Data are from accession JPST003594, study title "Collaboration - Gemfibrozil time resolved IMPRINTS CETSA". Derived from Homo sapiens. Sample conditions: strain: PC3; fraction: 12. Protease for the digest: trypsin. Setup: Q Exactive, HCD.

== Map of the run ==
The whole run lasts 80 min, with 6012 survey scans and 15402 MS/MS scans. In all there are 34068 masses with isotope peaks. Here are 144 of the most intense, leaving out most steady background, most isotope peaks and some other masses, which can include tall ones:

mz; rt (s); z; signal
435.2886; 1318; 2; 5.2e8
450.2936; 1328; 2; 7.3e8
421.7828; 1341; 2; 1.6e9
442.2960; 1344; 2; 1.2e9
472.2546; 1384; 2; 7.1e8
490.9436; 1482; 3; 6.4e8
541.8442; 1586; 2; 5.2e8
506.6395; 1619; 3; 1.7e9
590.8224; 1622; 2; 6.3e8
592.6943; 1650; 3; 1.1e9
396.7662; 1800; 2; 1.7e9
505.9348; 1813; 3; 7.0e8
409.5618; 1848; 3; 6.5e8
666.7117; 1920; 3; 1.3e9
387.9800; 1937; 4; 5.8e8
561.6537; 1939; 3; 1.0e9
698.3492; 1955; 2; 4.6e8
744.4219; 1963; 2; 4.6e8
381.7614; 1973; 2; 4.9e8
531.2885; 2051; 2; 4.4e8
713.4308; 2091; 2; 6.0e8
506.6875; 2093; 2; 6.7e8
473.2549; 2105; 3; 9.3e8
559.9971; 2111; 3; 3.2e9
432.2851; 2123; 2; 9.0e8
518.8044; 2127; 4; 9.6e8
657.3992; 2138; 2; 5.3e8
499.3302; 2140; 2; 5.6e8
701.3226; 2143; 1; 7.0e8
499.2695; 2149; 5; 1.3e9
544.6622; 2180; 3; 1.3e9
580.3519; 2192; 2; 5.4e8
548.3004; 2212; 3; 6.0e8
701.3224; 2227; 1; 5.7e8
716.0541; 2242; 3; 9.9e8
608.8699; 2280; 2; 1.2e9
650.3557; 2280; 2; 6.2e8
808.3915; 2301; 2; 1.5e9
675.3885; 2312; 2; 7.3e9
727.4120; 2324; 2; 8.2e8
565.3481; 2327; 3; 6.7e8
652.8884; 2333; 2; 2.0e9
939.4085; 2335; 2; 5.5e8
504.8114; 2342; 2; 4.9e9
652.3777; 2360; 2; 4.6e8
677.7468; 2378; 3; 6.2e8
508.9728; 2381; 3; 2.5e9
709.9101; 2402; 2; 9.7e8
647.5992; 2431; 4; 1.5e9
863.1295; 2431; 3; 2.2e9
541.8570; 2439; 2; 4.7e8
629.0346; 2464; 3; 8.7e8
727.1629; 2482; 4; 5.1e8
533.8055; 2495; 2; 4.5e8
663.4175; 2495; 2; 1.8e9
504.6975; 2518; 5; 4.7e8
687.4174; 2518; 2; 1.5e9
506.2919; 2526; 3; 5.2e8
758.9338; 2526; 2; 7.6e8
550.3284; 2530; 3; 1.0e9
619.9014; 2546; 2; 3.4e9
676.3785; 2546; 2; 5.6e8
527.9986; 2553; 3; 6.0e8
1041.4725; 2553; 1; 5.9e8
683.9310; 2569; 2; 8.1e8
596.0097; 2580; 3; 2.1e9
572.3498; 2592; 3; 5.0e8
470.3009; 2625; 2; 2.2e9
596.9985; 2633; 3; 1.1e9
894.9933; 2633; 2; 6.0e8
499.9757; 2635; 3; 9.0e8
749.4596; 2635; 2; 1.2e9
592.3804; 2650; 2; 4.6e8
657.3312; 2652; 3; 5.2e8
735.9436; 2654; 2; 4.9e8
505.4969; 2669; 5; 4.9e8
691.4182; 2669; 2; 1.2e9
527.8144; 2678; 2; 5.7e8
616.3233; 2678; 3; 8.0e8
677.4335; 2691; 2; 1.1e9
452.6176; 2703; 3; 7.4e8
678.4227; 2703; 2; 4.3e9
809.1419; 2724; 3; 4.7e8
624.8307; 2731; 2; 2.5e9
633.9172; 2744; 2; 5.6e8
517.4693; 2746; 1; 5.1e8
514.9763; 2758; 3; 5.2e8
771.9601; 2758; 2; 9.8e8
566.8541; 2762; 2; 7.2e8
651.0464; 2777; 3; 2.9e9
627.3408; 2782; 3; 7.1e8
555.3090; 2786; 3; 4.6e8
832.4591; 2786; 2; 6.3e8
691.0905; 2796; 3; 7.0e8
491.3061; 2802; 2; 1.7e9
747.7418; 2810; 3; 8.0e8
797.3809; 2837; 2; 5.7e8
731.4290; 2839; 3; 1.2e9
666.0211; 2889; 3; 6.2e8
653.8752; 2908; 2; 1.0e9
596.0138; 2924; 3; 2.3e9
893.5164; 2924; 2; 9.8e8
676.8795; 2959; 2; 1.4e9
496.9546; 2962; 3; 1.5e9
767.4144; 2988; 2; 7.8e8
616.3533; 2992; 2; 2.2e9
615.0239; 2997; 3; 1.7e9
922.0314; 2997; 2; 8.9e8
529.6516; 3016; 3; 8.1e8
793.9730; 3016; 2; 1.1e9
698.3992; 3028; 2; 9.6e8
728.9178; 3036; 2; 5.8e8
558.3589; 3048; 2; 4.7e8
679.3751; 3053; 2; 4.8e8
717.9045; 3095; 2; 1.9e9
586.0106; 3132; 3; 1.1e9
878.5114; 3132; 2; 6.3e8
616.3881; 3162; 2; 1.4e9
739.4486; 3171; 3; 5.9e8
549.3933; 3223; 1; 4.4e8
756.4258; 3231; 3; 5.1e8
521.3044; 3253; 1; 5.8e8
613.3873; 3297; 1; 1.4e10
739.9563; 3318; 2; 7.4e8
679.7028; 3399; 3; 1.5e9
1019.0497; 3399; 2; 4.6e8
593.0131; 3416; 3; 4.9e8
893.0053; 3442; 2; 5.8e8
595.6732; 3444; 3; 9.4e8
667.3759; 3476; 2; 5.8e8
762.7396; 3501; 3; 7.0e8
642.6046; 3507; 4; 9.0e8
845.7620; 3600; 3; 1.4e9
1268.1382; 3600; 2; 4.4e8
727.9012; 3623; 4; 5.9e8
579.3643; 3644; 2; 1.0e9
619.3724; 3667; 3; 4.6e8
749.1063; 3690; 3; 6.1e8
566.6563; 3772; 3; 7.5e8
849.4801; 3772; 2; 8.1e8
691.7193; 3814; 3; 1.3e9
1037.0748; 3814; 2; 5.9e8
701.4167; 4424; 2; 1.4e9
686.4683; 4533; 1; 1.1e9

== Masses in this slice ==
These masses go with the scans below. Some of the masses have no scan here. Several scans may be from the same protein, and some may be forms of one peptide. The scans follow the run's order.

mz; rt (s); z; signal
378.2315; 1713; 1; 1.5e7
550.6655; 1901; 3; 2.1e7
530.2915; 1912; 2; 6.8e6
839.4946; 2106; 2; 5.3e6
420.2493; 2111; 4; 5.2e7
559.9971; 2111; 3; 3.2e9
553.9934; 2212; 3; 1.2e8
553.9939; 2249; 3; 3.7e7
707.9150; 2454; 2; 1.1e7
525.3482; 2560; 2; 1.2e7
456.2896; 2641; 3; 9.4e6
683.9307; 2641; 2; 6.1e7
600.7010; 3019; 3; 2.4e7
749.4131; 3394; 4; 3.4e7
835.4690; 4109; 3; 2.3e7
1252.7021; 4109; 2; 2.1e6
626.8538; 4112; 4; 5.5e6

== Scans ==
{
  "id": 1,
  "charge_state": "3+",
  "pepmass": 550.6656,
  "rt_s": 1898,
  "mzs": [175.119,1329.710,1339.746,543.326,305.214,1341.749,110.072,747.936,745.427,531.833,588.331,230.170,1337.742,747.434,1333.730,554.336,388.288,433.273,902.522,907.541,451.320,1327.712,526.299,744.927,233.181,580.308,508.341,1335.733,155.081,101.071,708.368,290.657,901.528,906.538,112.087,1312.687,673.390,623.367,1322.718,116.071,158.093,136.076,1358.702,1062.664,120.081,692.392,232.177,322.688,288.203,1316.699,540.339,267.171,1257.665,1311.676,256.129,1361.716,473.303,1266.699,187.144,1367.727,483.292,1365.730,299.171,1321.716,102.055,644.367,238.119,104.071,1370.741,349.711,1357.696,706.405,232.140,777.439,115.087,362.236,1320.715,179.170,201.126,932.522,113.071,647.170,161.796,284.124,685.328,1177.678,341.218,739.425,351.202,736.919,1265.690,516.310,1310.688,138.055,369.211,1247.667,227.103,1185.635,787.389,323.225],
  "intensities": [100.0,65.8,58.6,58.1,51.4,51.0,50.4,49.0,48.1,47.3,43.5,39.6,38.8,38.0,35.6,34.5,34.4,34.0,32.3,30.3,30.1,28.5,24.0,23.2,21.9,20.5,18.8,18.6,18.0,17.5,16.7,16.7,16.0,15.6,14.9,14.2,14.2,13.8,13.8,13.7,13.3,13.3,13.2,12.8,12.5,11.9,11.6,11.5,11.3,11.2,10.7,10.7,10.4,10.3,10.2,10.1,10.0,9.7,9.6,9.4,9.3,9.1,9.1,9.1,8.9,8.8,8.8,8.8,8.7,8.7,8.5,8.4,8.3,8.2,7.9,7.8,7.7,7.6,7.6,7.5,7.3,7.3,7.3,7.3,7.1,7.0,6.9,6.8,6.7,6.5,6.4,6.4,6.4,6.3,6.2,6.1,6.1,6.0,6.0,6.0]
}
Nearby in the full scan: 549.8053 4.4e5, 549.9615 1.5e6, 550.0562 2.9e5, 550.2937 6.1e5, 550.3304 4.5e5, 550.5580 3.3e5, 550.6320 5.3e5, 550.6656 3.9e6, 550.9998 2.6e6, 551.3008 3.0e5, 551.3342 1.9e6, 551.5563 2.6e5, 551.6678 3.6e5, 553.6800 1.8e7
First choice: [+304.2071]-PADSK[+304.2071]PGTIR 98%
From: Nucleoside diphosphate kinase B (NME2, P22392) (or a close relative)
Ions assigned: 175.119 is y1; 543.326 is y5; 305.214 is cleaved tag; 531.833 is y7²⁺; 588.331 is b3; 554.336 is b5²⁺; 526.299 is y5-NH3; 112.087 is immonium R-NH3; 673.390 is b8-NH3²⁺; 158.093 is y1-NH3; 1062.664 is y7; 288.203 is y2; 256.129 is internal PGT; 473.303 is b2; 238.119 is internal PGT-H2O; 706.405 is internal ADSK[+304.2071]; 1177.678 is y8; 369.211 is internal PGTI

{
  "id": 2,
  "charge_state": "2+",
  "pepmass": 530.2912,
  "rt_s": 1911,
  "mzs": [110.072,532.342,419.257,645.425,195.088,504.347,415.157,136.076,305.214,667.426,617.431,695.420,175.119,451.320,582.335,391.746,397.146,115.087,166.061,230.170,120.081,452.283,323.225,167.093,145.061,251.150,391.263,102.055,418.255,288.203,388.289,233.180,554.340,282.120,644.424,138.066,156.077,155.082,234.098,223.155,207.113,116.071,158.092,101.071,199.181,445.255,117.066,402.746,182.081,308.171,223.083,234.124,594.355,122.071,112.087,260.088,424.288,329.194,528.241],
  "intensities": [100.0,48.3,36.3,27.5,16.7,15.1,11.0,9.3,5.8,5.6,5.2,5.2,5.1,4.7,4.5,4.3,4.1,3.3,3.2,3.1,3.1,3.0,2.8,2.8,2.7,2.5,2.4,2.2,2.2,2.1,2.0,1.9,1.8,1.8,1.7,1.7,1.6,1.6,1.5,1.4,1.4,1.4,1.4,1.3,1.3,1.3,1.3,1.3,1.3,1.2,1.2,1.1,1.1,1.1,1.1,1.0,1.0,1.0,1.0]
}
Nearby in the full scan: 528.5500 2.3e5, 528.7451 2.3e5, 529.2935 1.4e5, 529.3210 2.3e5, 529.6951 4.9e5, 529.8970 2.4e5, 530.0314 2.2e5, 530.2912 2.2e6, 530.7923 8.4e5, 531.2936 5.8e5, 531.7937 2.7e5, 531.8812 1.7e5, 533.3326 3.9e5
First choice: [+304.2071]-NIIHGSD 75%
From: Nucleoside diphosphate kinase B (NME2, P22392) (or a close relative), if the peptide is right
Ions assigned: 110.072 is immonium H; 532.342 is b2; 419.257 is b1; 645.425 is b3; 195.088 is internal HG; 504.347 is a2; 415.157 is y4; 305.214 is cleaved tag; 617.431 is a3; 391.746 is b4²⁺; 397.146 is y4-H2O; 167.093 is internal HG-CO; 145.061 is internal GS; 251.150 is internal IH; 391.263 is a1; 282.120 is internal HGS; 223.155 is internal IH-CO; 117.066 is internal GS-CO; 308.171 is internal IHG; 260.088 is y3-H2O; 528.241 is y5

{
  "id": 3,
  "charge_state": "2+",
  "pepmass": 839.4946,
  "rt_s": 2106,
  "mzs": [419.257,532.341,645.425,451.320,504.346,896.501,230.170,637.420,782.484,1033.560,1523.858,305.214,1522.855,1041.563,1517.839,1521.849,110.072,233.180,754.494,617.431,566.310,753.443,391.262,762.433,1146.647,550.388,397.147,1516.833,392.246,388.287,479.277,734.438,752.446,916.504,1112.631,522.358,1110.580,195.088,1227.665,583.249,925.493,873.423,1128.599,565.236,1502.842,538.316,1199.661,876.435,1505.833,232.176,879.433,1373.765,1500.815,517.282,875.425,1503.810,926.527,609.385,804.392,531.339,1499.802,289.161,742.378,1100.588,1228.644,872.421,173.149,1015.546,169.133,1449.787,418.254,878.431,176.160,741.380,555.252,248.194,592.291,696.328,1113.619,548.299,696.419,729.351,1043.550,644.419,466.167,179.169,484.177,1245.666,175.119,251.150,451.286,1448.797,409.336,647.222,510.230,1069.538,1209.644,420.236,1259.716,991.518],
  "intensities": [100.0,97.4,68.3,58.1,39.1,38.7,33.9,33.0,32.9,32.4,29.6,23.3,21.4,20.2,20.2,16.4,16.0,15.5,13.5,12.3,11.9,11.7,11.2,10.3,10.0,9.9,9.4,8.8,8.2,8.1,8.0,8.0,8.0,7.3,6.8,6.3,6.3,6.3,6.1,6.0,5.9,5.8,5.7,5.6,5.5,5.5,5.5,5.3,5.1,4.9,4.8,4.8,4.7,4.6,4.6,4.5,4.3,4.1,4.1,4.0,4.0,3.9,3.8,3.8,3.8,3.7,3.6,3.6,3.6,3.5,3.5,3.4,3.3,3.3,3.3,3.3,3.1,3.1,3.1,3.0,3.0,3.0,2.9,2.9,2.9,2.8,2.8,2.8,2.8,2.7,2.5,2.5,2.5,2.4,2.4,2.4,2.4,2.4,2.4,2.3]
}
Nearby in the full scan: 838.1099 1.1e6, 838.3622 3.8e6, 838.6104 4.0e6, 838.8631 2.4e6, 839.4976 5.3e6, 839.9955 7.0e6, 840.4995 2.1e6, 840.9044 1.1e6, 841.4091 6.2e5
First choice: [+304.2071]-NIIHGSDSVK[+304.2071] 99%
From: Nucleoside diphosphate kinase B (NME2, P22392) (or a close relative)
Ions assigned: 419.257 is b1; 532.341 is b2; 645.425 is b3; 451.320 is y1; 504.346 is a2; 896.501 is y6; 637.420 is y3; 782.484 is b4; 1033.560 is y7; 305.214 is cleaved tag; 1041.563 is b7; 110.072 is immonium H; 754.494 is a4; 617.431 is a3; 391.262 is a1; 1146.647 is y8; 550.388 is y2; 397.147 is internal HGSD; 734.438 is y4-H2O; 752.446 is y4; 1110.580 is b8-H2O; 195.088 is internal HG; 1227.665 is b9; 1128.599 is b8; 517.282 is y7²⁺; 1015.546 is y7-H2O; 251.150 is internal IH; 1209.644 is b9-H2O; 1259.716 is y9

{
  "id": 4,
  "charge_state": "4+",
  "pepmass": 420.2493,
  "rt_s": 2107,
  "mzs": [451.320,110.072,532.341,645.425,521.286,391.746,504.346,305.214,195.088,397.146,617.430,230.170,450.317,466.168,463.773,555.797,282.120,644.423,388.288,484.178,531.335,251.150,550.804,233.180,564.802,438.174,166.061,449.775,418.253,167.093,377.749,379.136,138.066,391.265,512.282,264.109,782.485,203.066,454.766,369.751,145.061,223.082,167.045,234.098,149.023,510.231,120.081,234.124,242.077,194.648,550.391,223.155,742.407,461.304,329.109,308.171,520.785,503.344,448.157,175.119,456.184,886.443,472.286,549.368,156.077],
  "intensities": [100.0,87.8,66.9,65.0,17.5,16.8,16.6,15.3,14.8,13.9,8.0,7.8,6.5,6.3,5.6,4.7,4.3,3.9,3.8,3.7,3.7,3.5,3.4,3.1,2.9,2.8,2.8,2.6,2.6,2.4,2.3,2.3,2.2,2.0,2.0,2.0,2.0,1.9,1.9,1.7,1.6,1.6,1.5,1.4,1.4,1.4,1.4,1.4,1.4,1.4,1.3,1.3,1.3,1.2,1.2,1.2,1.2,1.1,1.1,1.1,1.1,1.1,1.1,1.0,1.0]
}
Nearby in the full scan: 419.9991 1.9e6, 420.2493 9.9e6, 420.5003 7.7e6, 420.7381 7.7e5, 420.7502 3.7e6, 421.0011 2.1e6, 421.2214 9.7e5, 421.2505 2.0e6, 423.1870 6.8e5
Same neutral mass as scan 3, at another charge and at about the same time. Shared peaks include scan 3's b2, b3, b4, y1 and y2.
First choice: [+304.2071]-NIIHGSDSVK[+304.2071] 99%
From: Nucleoside diphosphate kinase B (NME2, P22392) (or a close relative)
Ions assigned: 451.320 is y1; 110.072 is immonium H; 532.341 is b2; 645.425 is b3; 521.286 is b7²⁺; 391.746 is b4²⁺; 504.346 is a2; 305.214 is cleaved tag; 195.088 is internal HG; 397.146 is internal HGSD; 617.430 is a3; 463.773 is b6²⁺; 555.797 is b8-H2O²⁺; 282.120 is internal HGS; 251.150 is internal IH; 564.802 is b8²⁺; 167.093 is internal HG-CO; 391.265 is a1; 512.282 is b7-H2O²⁺; 264.109 is internal HGS-H2O; 782.485 is b4; 203.066 is internal SD; 454.766 is b6-H2O²⁺; 145.061 is internal GS; 550.391 is y2; 223.155 is internal IH-CO; 308.171 is internal IHG

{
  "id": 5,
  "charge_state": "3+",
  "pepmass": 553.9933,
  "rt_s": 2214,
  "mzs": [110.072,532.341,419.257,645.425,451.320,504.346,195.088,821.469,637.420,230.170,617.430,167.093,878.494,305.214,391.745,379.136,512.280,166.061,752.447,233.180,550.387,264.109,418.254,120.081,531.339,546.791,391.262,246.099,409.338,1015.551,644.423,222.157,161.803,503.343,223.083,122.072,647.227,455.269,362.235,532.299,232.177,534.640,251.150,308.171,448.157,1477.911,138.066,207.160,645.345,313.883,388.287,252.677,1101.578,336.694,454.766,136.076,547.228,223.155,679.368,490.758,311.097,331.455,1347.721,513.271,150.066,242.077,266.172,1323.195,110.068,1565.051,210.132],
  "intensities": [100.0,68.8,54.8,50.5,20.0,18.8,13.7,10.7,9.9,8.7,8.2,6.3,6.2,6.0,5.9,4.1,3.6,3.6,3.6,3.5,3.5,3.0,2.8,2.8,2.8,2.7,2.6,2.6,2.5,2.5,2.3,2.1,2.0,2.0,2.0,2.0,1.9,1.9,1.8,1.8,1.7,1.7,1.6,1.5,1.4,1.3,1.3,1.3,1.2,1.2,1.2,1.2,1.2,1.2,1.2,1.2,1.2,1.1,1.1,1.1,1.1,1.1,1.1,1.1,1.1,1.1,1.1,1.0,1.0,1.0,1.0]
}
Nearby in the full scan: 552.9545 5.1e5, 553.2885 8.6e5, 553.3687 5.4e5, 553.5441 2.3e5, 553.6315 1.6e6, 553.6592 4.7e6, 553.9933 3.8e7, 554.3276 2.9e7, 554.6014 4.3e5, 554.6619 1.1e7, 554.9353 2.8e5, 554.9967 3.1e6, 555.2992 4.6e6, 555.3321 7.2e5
Relative to scan 4, the neutral mass is about 18.01 Da lighter. Recurring here: that scan's b2, b3, b4²⁺, y1 and y2. Shifted by that mass, divided by the ion's charge: that scan's b6²⁺ to 454.766, b7²⁺ to 512.280.
First choice: [+304.2071]-NIIHGS[-18.0106]DSVK[+304.2071] 90%
From: Nucleoside diphosphate kinase B (NME2, P22392) (or a close relative)
Ions assigned: 110.072 is immonium H; 532.341 is b2; 419.257 is b1; 645.425 is b3; 451.320 is y1; 504.346 is a2; 195.088 is internal HG; 821.469 is y5; 637.420 is y3; 617.430 is a3; 167.093 is internal HG-CO; 878.494 is y6; 305.214 is cleaved tag; 391.745 is b4²⁺; 379.136 is internal HGS[-18.0106]D; 512.280 is b7²⁺; 752.447 is y4; 550.387 is y2; 264.109 is internal HGS[-18.0106]; 546.791 is b8-H2O²⁺; 391.262 is a1; 246.099 is internal HGS[-18.0106]-H2O; 1015.551 is y7; 251.150 is internal IH; 308.171 is internal IHG; 454.766 is b6²⁺; 223.155 is internal IH-CO; 242.077 is internal GS[-18.0106]D

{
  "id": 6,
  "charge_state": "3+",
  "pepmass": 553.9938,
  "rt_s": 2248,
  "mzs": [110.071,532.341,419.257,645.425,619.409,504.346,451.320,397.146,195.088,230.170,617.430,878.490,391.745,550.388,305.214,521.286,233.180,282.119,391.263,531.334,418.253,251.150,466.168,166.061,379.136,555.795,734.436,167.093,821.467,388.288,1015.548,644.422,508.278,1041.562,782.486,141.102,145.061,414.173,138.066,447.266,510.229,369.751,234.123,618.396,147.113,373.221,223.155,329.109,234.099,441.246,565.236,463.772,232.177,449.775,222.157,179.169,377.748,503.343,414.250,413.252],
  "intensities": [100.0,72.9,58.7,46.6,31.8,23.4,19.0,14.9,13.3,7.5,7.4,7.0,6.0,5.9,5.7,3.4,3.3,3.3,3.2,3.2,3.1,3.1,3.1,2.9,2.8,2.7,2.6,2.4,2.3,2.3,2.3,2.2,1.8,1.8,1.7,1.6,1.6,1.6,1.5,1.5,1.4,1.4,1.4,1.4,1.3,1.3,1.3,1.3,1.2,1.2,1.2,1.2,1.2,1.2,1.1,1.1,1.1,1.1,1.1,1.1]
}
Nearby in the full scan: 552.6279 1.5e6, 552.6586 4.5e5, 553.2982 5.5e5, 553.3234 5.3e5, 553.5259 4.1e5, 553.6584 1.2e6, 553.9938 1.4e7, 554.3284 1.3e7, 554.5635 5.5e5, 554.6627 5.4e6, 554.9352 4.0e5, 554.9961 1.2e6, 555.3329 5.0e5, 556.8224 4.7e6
The same precursor as scan 5. A modification may sit on another residue here, which would move the fragments between the two sites. Recurring here: scan 5's b2, b3, b4²⁺, y1, y2, y5, y6 and y7.
First choice: [+304.2071]-NIIHGSDS[-18.0106]VK[+304.2071] 90%
From: Nucleoside diphosphate kinase B (NME2, P22392) (or a close relative)
Ions assigned: 110.071 is immonium H; 532.341 is b2; 419.257 is b1; 645.425 is b3; 619.409 is y3; 504.346 is a2; 451.320 is y1; 397.146 is internal HGSD; 195.088 is internal HG; 617.430 is a3; 878.490 is y6; 391.745 is b4²⁺; 550.388 is y2; 305.214 is cleaved tag; 521.286 is b7²⁺; 282.119 is internal HGS; 391.263 is a1; 251.150 is internal IH; 555.795 is b8²⁺; 734.436 is y4; 167.093 is internal HG-CO; 821.467 is y5; 1015.548 is y7; 508.278 is y7²⁺; 1041.562 is b7; 782.486 is b4; 145.061 is internal GS; 223.155 is internal IH-CO; 329.109 is internal GSDS[-18.0106]; 463.772 is b6²⁺

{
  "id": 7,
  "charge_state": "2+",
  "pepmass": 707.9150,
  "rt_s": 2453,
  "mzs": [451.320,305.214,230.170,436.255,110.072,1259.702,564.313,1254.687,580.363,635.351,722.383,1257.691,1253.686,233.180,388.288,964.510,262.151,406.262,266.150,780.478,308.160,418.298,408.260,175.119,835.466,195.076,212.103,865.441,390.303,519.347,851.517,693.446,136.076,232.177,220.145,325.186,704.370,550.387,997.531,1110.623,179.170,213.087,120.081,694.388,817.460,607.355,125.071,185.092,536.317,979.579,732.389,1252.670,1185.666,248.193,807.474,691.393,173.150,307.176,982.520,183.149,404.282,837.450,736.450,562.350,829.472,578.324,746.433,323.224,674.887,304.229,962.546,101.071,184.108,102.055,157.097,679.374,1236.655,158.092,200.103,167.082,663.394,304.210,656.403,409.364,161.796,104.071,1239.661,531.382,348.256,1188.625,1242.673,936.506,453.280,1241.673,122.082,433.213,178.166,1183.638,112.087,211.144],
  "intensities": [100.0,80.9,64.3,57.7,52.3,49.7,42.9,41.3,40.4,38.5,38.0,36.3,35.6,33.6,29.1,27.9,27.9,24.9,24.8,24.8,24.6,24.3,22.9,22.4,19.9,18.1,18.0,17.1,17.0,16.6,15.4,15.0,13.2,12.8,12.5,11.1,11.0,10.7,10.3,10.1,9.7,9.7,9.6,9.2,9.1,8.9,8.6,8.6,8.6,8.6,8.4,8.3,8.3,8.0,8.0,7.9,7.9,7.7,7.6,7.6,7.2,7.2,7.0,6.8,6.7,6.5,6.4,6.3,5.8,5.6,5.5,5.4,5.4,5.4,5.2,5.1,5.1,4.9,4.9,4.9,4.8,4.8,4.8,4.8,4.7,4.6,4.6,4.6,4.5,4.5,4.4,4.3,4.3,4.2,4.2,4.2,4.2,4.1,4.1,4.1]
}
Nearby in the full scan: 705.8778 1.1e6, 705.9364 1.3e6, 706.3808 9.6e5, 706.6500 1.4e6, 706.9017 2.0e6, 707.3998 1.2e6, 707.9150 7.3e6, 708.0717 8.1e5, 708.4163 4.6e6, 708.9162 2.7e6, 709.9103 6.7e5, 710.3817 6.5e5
First choice: [+304.2071]-MQASIEK[+304.2071] 99%
From: Nucleophosmin (NPM1, P06748)
Ions assigned: 451.320 is y1; 305.214 is cleaved tag; 436.255 is b1; 564.313 is b2; 580.363 is y2; 635.351 is b3; 722.383 is b4; 964.510 is b6; 780.478 is y4; 408.260 is a1; 835.466 is b5; 851.517 is y5; 693.446 is y3; 704.370 is b4-H2O; 694.388 is a4; 817.460 is b5-H2O; 607.355 is a3; 536.317 is a2; 979.579 is y6; 807.474 is a5; 562.350 is y2-H2O; 962.546 is y6-NH3; 101.071 is immonium Q; 102.055 is immonium E

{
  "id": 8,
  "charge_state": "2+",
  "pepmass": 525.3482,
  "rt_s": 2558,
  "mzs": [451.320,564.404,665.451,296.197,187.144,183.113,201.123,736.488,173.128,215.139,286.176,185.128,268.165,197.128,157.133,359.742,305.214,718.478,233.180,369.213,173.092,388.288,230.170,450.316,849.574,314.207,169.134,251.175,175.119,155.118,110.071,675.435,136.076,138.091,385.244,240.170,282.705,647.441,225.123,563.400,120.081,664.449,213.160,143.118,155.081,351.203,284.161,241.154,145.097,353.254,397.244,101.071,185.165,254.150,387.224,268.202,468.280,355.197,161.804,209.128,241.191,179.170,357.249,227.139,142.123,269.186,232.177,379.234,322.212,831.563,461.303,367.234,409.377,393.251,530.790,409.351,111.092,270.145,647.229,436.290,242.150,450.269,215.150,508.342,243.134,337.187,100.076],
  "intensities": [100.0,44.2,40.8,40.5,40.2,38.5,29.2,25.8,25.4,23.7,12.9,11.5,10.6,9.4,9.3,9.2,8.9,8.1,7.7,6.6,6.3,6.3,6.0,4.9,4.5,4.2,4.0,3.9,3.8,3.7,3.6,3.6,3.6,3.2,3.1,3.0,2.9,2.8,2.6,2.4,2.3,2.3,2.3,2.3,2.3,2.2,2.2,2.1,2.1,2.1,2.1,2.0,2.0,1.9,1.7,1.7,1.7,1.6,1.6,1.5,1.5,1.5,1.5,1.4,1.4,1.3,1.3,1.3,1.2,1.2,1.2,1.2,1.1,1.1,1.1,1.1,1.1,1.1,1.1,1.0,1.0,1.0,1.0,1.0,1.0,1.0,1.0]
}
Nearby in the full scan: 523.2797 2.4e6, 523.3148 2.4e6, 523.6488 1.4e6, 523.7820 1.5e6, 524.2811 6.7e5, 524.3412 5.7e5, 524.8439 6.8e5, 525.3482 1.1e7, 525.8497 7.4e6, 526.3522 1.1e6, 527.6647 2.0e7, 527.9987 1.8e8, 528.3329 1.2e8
First choice: VTLATLK[+304.2071] 98%
From: Nucleophosmin (NPM1, P06748)
Ions assigned: 451.320 is y1; 564.404 is y2; 665.451 is y3; 296.197 is b3-H2O; 187.144 is internal TL-CO; 183.113 is b2-H2O; 201.123 is b2; 736.488 is y4; 173.128 is a2; 215.139 is internal TL; 286.176 is internal TLA; 185.128 is internal LA; 268.165 is internal TLA-H2O; 197.128 is internal TL-H2O; 157.133 is internal LA-CO; 359.742 is y4-H2O²⁺; 305.214 is cleaved tag; 718.478 is y4-H2O; 173.092 is internal AT; 849.574 is y5; 314.207 is b3; 385.244 is b4; 647.441 is y3-H2O; 155.081 is internal AT-H2O; 145.097 is internal AT-CO; 387.224 is internal TLAT; 468.280 is b5-H2O; 357.249 is a4; 831.563 is y5-H2O; 367.234 is b4-H2O

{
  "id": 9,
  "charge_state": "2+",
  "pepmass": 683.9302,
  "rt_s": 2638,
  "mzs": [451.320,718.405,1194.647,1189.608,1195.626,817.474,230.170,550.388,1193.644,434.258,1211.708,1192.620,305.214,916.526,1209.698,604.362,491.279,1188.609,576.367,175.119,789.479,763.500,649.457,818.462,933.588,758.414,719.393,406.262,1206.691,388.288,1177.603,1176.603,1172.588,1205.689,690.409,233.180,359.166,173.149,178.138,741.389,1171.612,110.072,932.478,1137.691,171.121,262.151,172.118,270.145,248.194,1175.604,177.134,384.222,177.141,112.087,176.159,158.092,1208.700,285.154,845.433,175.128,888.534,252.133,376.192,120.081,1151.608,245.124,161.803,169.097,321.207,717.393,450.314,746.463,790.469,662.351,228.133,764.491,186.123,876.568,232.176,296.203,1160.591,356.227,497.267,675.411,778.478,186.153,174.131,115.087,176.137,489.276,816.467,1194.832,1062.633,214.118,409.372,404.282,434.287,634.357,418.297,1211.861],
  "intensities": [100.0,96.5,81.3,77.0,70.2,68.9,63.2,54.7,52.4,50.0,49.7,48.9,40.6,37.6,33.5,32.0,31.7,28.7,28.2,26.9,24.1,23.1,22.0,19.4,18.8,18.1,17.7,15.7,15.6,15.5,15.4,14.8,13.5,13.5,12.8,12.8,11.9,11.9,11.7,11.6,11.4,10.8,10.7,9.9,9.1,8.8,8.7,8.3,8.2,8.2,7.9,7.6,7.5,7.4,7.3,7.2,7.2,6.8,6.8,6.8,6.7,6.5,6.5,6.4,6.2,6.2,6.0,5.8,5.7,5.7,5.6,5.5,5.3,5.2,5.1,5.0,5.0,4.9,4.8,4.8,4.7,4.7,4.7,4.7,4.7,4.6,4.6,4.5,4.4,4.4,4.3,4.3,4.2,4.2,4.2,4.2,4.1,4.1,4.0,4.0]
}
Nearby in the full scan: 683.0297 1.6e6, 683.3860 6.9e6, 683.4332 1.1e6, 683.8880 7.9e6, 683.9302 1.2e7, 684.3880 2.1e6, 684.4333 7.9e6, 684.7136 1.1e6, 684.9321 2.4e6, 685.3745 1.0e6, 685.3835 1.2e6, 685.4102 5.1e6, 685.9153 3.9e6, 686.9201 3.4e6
First choice: [+304.2071]-EGLNVVK[+304.2071] 99%
From: Nucleoside diphosphate kinase B (NME2, P22392) (or a close relative)
Ions assigned: 451.320 is y1; 718.405 is b4; 817.474 is b5; 550.388 is y2; 434.258 is b1; 305.214 is cleaved tag; 604.362 is b3; 491.279 is b2; 576.367 is a3; 789.479 is a5; 763.500 is y4; 649.457 is y3; 406.262 is a1; 690.409 is a4; 384.222 is internal GLNV; 285.154 is internal GLN; 675.411 is parent-NH3²⁺

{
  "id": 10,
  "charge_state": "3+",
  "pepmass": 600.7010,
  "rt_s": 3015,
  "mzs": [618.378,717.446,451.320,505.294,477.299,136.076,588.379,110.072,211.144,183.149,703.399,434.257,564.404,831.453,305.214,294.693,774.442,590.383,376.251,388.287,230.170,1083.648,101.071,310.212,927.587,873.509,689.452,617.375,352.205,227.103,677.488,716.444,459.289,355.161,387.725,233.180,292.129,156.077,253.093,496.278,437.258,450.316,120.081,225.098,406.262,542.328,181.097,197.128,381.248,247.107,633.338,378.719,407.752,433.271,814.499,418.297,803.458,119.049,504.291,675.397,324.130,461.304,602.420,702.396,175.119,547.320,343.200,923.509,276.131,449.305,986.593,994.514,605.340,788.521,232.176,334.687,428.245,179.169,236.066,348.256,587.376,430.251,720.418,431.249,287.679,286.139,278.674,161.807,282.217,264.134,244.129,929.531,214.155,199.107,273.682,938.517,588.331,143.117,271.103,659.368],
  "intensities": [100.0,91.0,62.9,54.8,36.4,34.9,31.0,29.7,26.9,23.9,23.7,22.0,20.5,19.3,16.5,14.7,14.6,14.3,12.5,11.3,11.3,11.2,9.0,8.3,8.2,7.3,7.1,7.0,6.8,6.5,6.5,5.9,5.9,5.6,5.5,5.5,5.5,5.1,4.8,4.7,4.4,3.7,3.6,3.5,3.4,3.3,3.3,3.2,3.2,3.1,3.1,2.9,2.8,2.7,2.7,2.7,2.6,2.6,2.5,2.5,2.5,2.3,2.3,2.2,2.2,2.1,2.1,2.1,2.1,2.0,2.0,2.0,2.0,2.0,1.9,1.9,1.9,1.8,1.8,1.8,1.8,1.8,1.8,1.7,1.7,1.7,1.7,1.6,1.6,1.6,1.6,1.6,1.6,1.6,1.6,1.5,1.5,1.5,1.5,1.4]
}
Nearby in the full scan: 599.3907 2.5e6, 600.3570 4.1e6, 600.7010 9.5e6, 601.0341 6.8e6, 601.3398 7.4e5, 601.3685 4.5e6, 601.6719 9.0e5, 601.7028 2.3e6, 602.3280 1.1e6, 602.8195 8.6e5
First choice: [+304.2071]-EALVPLVADHK[+304.2071] 99%
From: Hepatocyte growth factor activator serine protease (HGFAC, Q04756)
Ions assigned: 618.378 is b3; 717.446 is b4; 451.320 is y1; 505.294 is b2; 477.299 is a2; 588.379 is y2; 110.072 is immonium H; 211.144 is internal PL; 183.149 is internal PL-CO; 703.399 is y3; 434.257 is b1; 305.214 is cleaved tag; 294.693 is y2²⁺; 774.442 is y4; 590.383 is a3; 1083.648 is y7; 310.212 is internal LVP; 927.587 is b6; 873.509 is y5; 689.452 is a4; 352.205 is y3²⁺; 387.725 is y4²⁺; 253.093 is internal DH; 496.278 is internal PLVAD; 437.258 is y5²⁺; 225.098 is internal DH-CO; 406.262 is a1; 542.328 is y7²⁺; 197.128 is internal VP; 381.248 is internal ALVP; 633.338 is internal PLVADH; 378.719 is y4-H2O²⁺; 814.499 is b5; 675.397 is b10²⁺; 324.130 is internal ADH; 343.200 is y3-H2O²⁺; 986.593 is y6; 286.139 is internal VAD

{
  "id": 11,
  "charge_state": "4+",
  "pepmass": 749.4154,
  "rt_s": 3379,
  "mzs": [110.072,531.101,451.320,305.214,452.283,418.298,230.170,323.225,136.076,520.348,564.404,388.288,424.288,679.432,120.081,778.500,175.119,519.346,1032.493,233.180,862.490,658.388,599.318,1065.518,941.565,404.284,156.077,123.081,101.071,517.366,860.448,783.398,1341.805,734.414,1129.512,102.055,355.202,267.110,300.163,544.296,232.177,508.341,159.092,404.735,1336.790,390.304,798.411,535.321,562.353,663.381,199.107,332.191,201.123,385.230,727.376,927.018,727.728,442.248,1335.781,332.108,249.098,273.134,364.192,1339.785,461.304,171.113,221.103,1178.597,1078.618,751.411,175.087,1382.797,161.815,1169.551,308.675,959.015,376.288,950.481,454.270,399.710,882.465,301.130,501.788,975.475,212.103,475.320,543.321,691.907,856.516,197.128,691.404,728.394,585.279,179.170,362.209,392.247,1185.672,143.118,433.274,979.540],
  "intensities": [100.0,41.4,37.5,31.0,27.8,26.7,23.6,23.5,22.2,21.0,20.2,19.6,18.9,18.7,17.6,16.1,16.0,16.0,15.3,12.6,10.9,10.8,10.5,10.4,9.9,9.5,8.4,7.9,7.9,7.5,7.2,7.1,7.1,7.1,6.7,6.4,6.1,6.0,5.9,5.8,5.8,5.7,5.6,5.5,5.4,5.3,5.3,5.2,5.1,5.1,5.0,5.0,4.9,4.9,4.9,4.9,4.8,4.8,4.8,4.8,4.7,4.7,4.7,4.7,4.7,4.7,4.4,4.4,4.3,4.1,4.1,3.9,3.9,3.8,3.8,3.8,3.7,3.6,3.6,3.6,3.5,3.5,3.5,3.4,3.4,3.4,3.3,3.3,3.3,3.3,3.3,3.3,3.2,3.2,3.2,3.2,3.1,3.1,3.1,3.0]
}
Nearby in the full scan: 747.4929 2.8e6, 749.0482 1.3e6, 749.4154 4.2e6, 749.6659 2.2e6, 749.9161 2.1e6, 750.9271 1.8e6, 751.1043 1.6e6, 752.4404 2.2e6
First choice: [+304.2071]-FM[+15.9949]QASEDLLK[+304.2071]EHYVDLK[+304.2071] 99%
From: a variant or close relative of Nucleoside diphosphate kinase B (NME2, P22392)
Ions assigned: 110.072 is immonium H; 451.320 is y1; 305.214 is cleaved tag; 452.283 is b1; 136.076 is immonium Y; 564.404 is y2; 424.288 is a1; 679.432 is y3; 120.081 is immonium F; 778.500 is y4; 599.318 is b2; 1065.518 is b7-CH4SO; 941.565 is y5; 101.071 is immonium Q; 734.414 is b4-CH4SO; 1129.512 is b7; 102.055 is immonium E; 798.411 is b4; 535.321 is b2-CH4SO; 663.381 is b3-CH4SO; 727.376 is b3; 332.108 is internal SED; 1178.597 is b8-CH4SO; 1078.618 is y6; 959.015 is b11²⁺

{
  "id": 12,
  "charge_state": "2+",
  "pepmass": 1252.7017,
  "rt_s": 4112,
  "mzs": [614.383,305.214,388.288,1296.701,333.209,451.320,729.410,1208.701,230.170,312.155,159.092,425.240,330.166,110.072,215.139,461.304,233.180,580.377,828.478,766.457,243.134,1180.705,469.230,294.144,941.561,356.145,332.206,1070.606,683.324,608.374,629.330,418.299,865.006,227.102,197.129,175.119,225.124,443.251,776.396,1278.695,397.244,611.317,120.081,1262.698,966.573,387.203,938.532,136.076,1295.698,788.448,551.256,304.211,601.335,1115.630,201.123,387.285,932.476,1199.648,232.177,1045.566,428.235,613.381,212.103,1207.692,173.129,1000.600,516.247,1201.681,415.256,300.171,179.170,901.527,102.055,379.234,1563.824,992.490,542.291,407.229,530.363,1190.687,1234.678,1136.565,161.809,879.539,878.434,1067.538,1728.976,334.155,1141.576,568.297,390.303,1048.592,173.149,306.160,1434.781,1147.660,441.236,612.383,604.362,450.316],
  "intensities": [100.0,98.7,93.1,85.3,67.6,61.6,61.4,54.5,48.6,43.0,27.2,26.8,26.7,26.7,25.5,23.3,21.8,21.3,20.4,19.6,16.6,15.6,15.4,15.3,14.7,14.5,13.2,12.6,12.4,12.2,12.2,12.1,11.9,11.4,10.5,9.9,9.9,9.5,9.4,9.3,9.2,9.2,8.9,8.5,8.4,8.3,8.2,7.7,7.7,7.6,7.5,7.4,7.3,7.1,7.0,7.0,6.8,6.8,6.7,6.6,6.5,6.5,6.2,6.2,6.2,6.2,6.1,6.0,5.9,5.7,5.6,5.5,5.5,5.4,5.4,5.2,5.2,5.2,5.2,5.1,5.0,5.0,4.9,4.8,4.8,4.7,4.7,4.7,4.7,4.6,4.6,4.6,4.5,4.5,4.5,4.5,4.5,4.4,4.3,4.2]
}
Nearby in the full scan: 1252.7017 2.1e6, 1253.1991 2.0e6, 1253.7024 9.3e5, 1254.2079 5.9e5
First choice: EISLWFK[+304.2071]PEELVDYK[+304.2071] 99%
From: Nucleoside diphosphate kinase B (NME2, P22392)
Ions assigned: 614.383 is y2; 305.214 is cleaved tag; 1296.701 is y8; 451.320 is y1; 729.410 is y3; 1208.701 is b7; 312.155 is b3-H2O; 159.092 is immonium W; 425.240 is b4-H2O; 330.166 is b3; 215.139 is a2; 580.377 is internal FK[+304.2071]; 828.478 is y4; 766.457 is internal WFK[+304.2071]; 243.134 is b2; 1180.705 is a7; 469.230 is internal PEEL; 941.561 is y5; 356.145 is internal PEE; 1070.606 is y6; 683.324 is internal PEELVD; 629.330 is b5; 865.006 is y9²⁺; 227.102 is internal PE; 225.124 is b2-H2O; 443.251 is b4; 776.396 is b6; 1278.695 is y8-H2O; 611.317 is b5-H2O; 120.081 is immonium F; 387.203 is internal SLW; 938.532 is y10²⁺; 136.076 is immonium Y; 788.448 is internal K[+304.2071]PEE; 601.335 is a5; 201.123 is internal IS; 1199.648 is y7; 173.129 is internal IS-CO; 415.256 is a4; 300.171 is internal LW; 102.055 is a1; 1563.824 is b10; 530.363 is internal K[+304.2071]P; 1190.687 is b7-H2O; 879.539 is internal LWFK[+304.2071]; 334.155 is internal WF; 568.297 is internal PEELV; 306.160 is internal WF-CO

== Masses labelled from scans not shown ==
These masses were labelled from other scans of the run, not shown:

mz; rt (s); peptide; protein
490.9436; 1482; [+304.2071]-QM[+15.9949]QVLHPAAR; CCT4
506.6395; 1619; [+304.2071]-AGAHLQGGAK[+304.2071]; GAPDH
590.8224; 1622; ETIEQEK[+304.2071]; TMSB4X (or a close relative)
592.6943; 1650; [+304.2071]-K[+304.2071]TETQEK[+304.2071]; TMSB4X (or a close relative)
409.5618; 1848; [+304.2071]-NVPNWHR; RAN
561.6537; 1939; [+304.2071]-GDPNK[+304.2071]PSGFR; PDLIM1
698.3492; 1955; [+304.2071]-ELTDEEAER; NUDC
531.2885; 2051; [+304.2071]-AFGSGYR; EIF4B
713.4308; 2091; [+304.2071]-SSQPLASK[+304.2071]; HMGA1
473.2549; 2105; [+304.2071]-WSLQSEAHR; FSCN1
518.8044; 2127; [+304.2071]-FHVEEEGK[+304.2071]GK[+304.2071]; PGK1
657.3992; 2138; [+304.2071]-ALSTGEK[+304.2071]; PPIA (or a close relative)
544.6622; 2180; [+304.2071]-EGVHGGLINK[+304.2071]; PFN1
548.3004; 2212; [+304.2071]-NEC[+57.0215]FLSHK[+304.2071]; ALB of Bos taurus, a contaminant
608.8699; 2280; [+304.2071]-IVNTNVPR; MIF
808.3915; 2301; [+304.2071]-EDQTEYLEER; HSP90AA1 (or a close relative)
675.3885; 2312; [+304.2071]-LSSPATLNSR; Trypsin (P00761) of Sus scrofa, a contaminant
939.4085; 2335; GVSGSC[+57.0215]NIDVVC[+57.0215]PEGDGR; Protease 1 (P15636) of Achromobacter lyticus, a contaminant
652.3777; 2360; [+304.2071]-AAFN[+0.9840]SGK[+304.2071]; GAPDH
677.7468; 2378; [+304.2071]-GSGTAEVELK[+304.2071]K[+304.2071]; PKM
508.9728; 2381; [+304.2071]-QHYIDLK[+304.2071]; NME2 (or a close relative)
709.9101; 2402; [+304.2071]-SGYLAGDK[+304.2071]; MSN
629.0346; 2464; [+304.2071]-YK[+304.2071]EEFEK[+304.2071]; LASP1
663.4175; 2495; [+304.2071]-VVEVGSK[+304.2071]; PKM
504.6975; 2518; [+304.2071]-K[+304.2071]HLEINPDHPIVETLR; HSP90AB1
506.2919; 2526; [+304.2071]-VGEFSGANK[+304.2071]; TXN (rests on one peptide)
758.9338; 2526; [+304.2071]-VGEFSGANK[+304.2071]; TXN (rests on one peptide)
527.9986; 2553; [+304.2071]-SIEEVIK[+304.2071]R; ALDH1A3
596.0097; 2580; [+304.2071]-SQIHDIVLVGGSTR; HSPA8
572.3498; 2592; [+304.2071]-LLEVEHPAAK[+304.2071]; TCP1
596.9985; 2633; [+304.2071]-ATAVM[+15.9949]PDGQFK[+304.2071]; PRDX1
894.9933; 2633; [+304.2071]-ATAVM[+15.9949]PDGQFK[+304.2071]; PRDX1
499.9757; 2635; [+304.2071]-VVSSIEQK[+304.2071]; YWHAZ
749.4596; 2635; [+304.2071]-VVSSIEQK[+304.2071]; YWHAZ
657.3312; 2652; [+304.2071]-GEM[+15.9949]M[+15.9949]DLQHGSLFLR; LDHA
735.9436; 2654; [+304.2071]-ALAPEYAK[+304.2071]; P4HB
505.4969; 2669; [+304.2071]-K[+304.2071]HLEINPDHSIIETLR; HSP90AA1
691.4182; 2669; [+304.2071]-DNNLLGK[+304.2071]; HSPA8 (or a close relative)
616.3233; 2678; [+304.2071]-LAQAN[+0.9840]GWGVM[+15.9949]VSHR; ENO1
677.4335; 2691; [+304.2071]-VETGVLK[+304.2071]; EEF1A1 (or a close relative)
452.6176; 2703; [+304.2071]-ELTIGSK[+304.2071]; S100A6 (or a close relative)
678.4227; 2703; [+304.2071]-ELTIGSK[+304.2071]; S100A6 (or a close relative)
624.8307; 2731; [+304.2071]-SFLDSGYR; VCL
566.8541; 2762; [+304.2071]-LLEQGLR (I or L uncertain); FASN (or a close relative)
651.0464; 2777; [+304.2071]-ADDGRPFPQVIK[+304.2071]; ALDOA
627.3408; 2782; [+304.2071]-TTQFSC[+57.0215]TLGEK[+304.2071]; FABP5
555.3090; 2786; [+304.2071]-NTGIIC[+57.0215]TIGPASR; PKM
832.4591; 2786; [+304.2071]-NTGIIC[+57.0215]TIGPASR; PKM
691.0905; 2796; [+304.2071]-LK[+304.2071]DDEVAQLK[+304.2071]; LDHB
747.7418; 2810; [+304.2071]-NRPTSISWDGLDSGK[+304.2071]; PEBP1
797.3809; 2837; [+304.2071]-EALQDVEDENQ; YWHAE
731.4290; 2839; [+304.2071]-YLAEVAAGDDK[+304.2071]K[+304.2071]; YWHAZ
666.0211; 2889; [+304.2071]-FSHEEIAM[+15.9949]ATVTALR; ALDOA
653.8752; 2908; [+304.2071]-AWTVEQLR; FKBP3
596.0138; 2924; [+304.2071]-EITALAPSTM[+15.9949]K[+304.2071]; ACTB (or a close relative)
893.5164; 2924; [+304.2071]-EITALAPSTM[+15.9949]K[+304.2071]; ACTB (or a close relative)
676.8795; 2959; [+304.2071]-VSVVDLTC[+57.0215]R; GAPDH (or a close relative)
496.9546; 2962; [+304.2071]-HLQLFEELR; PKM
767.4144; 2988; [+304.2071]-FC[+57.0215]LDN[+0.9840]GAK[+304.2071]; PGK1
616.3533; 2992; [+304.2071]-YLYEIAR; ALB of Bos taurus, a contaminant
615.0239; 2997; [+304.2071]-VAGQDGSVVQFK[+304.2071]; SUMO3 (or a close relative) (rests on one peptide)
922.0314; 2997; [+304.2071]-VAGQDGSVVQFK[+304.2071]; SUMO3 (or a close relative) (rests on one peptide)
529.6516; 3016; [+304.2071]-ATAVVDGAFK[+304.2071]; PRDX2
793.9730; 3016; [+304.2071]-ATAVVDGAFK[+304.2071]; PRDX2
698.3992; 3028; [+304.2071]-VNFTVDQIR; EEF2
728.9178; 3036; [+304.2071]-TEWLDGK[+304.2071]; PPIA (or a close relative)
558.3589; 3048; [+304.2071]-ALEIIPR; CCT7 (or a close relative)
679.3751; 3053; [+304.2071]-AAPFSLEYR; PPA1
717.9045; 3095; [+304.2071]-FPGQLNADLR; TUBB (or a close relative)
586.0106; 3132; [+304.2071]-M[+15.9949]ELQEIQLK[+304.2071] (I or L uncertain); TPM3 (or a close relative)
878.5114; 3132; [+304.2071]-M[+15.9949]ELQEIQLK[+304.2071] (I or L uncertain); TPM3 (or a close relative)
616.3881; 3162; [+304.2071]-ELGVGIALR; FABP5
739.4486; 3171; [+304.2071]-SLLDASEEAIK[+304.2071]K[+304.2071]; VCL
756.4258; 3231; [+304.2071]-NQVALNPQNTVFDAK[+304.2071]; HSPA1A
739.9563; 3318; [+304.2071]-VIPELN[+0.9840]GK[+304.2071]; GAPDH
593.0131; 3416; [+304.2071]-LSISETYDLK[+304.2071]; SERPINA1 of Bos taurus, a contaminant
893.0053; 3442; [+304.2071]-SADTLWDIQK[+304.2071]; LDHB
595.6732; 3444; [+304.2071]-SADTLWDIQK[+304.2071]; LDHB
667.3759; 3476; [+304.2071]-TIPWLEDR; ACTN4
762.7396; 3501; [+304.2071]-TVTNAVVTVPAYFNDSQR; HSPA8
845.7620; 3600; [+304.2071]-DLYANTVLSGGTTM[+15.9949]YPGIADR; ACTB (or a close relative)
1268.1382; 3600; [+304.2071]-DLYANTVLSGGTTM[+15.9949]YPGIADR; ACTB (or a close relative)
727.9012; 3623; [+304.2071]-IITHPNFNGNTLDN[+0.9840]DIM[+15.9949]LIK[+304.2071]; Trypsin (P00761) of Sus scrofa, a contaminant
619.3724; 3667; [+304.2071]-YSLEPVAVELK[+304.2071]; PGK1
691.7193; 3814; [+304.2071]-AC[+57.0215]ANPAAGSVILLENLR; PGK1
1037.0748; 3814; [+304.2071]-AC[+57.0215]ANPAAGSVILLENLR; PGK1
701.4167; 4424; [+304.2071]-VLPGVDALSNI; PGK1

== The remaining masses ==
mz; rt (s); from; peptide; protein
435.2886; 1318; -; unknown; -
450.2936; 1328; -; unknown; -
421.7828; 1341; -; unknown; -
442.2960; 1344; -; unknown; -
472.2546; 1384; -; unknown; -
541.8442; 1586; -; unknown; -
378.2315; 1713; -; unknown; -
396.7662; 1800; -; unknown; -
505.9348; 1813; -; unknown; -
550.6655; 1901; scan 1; [+304.2071]-PADSK[+304.2071]PGTIR; NME2 (or a close relative)
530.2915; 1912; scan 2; [+304.2071]-NIIHGSD (uncertain); NME2 (or a close relative), if the peptide is right
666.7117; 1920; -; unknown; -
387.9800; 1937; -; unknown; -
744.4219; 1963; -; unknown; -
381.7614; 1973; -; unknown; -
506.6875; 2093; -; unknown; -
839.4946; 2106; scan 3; [+304.2071]-NIIHGSDSVK[+304.2071]; NME2 (or a close relative)
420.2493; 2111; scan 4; [+304.2071]-NIIHGSDSVK[+304.2071]; NME2 (or a close relative)
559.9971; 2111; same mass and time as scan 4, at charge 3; [+304.2071]-NIIHGSDSVK[+304.2071]; NME2 (or a close relative)
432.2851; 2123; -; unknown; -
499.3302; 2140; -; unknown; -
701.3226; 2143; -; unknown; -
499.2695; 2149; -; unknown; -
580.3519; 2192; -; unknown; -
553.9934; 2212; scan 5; [+304.2071]-NIIHGS[-18.0106]DSVK[+304.2071]; NME2 (or a close relative)
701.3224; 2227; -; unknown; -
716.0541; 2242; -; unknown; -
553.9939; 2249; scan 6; [+304.2071]-NIIHGSDS[-18.0106]VK[+304.2071]; NME2 (or a close relative)
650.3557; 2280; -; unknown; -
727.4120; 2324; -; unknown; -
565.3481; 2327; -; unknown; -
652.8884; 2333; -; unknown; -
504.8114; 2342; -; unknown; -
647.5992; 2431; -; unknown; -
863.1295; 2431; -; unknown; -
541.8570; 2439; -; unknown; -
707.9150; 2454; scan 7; [+304.2071]-MQASIEK[+304.2071]; NPM1
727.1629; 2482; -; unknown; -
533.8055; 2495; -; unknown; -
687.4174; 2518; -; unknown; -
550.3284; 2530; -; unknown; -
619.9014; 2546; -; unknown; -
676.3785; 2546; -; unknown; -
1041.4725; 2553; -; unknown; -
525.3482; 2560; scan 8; VTLATLK[+304.2071]; NPM1
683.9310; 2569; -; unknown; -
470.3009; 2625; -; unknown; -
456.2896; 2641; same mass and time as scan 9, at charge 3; [+304.2071]-EGLNVVK[+304.2071]; NME2 (or a close relative)
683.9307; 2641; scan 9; [+304.2071]-EGLNVVK[+304.2071]; NME2 (or a close relative)
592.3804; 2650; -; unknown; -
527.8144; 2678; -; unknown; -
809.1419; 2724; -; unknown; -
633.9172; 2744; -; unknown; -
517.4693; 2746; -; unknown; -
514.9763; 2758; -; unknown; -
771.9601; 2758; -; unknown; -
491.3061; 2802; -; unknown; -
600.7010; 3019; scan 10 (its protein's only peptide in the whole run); [+304.2071]-EALVPLVADHK[+304.2071]; HGFAC (rests on one peptide)
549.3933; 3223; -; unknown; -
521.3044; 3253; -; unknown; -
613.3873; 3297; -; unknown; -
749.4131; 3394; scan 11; [+304.2071]-FM[+15.9949]QASEDLLK[+304.2071]EHYVDLK[+304.2071]; a variant or close relative of NME2
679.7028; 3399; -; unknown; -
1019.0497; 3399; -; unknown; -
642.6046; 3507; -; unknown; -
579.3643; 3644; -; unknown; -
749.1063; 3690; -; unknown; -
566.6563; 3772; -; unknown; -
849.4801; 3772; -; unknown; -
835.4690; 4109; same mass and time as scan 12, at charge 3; EISLWFK[+304.2071]PEELVDYK[+304.2071]; NME2
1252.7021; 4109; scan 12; EISLWFK[+304.2071]PEELVDYK[+304.2071]; NME2
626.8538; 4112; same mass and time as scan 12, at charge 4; EISLWFK[+304.2071]PEELVDYK[+304.2071]; NME2
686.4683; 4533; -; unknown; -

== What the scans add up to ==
- Scans 1, 3, 4, 5, 6, 9, 11 and 12: 5 peptides of Nucleoside diphosphate kinase B (NME2, P22392) or of its close relatives. Scan 2 may belong here too.
- Scans 7 and 8: 2 peptides of Nucleophosmin (NPM1, P06748). These scans cover residues 74-80 and 251-257 of its 294 residues.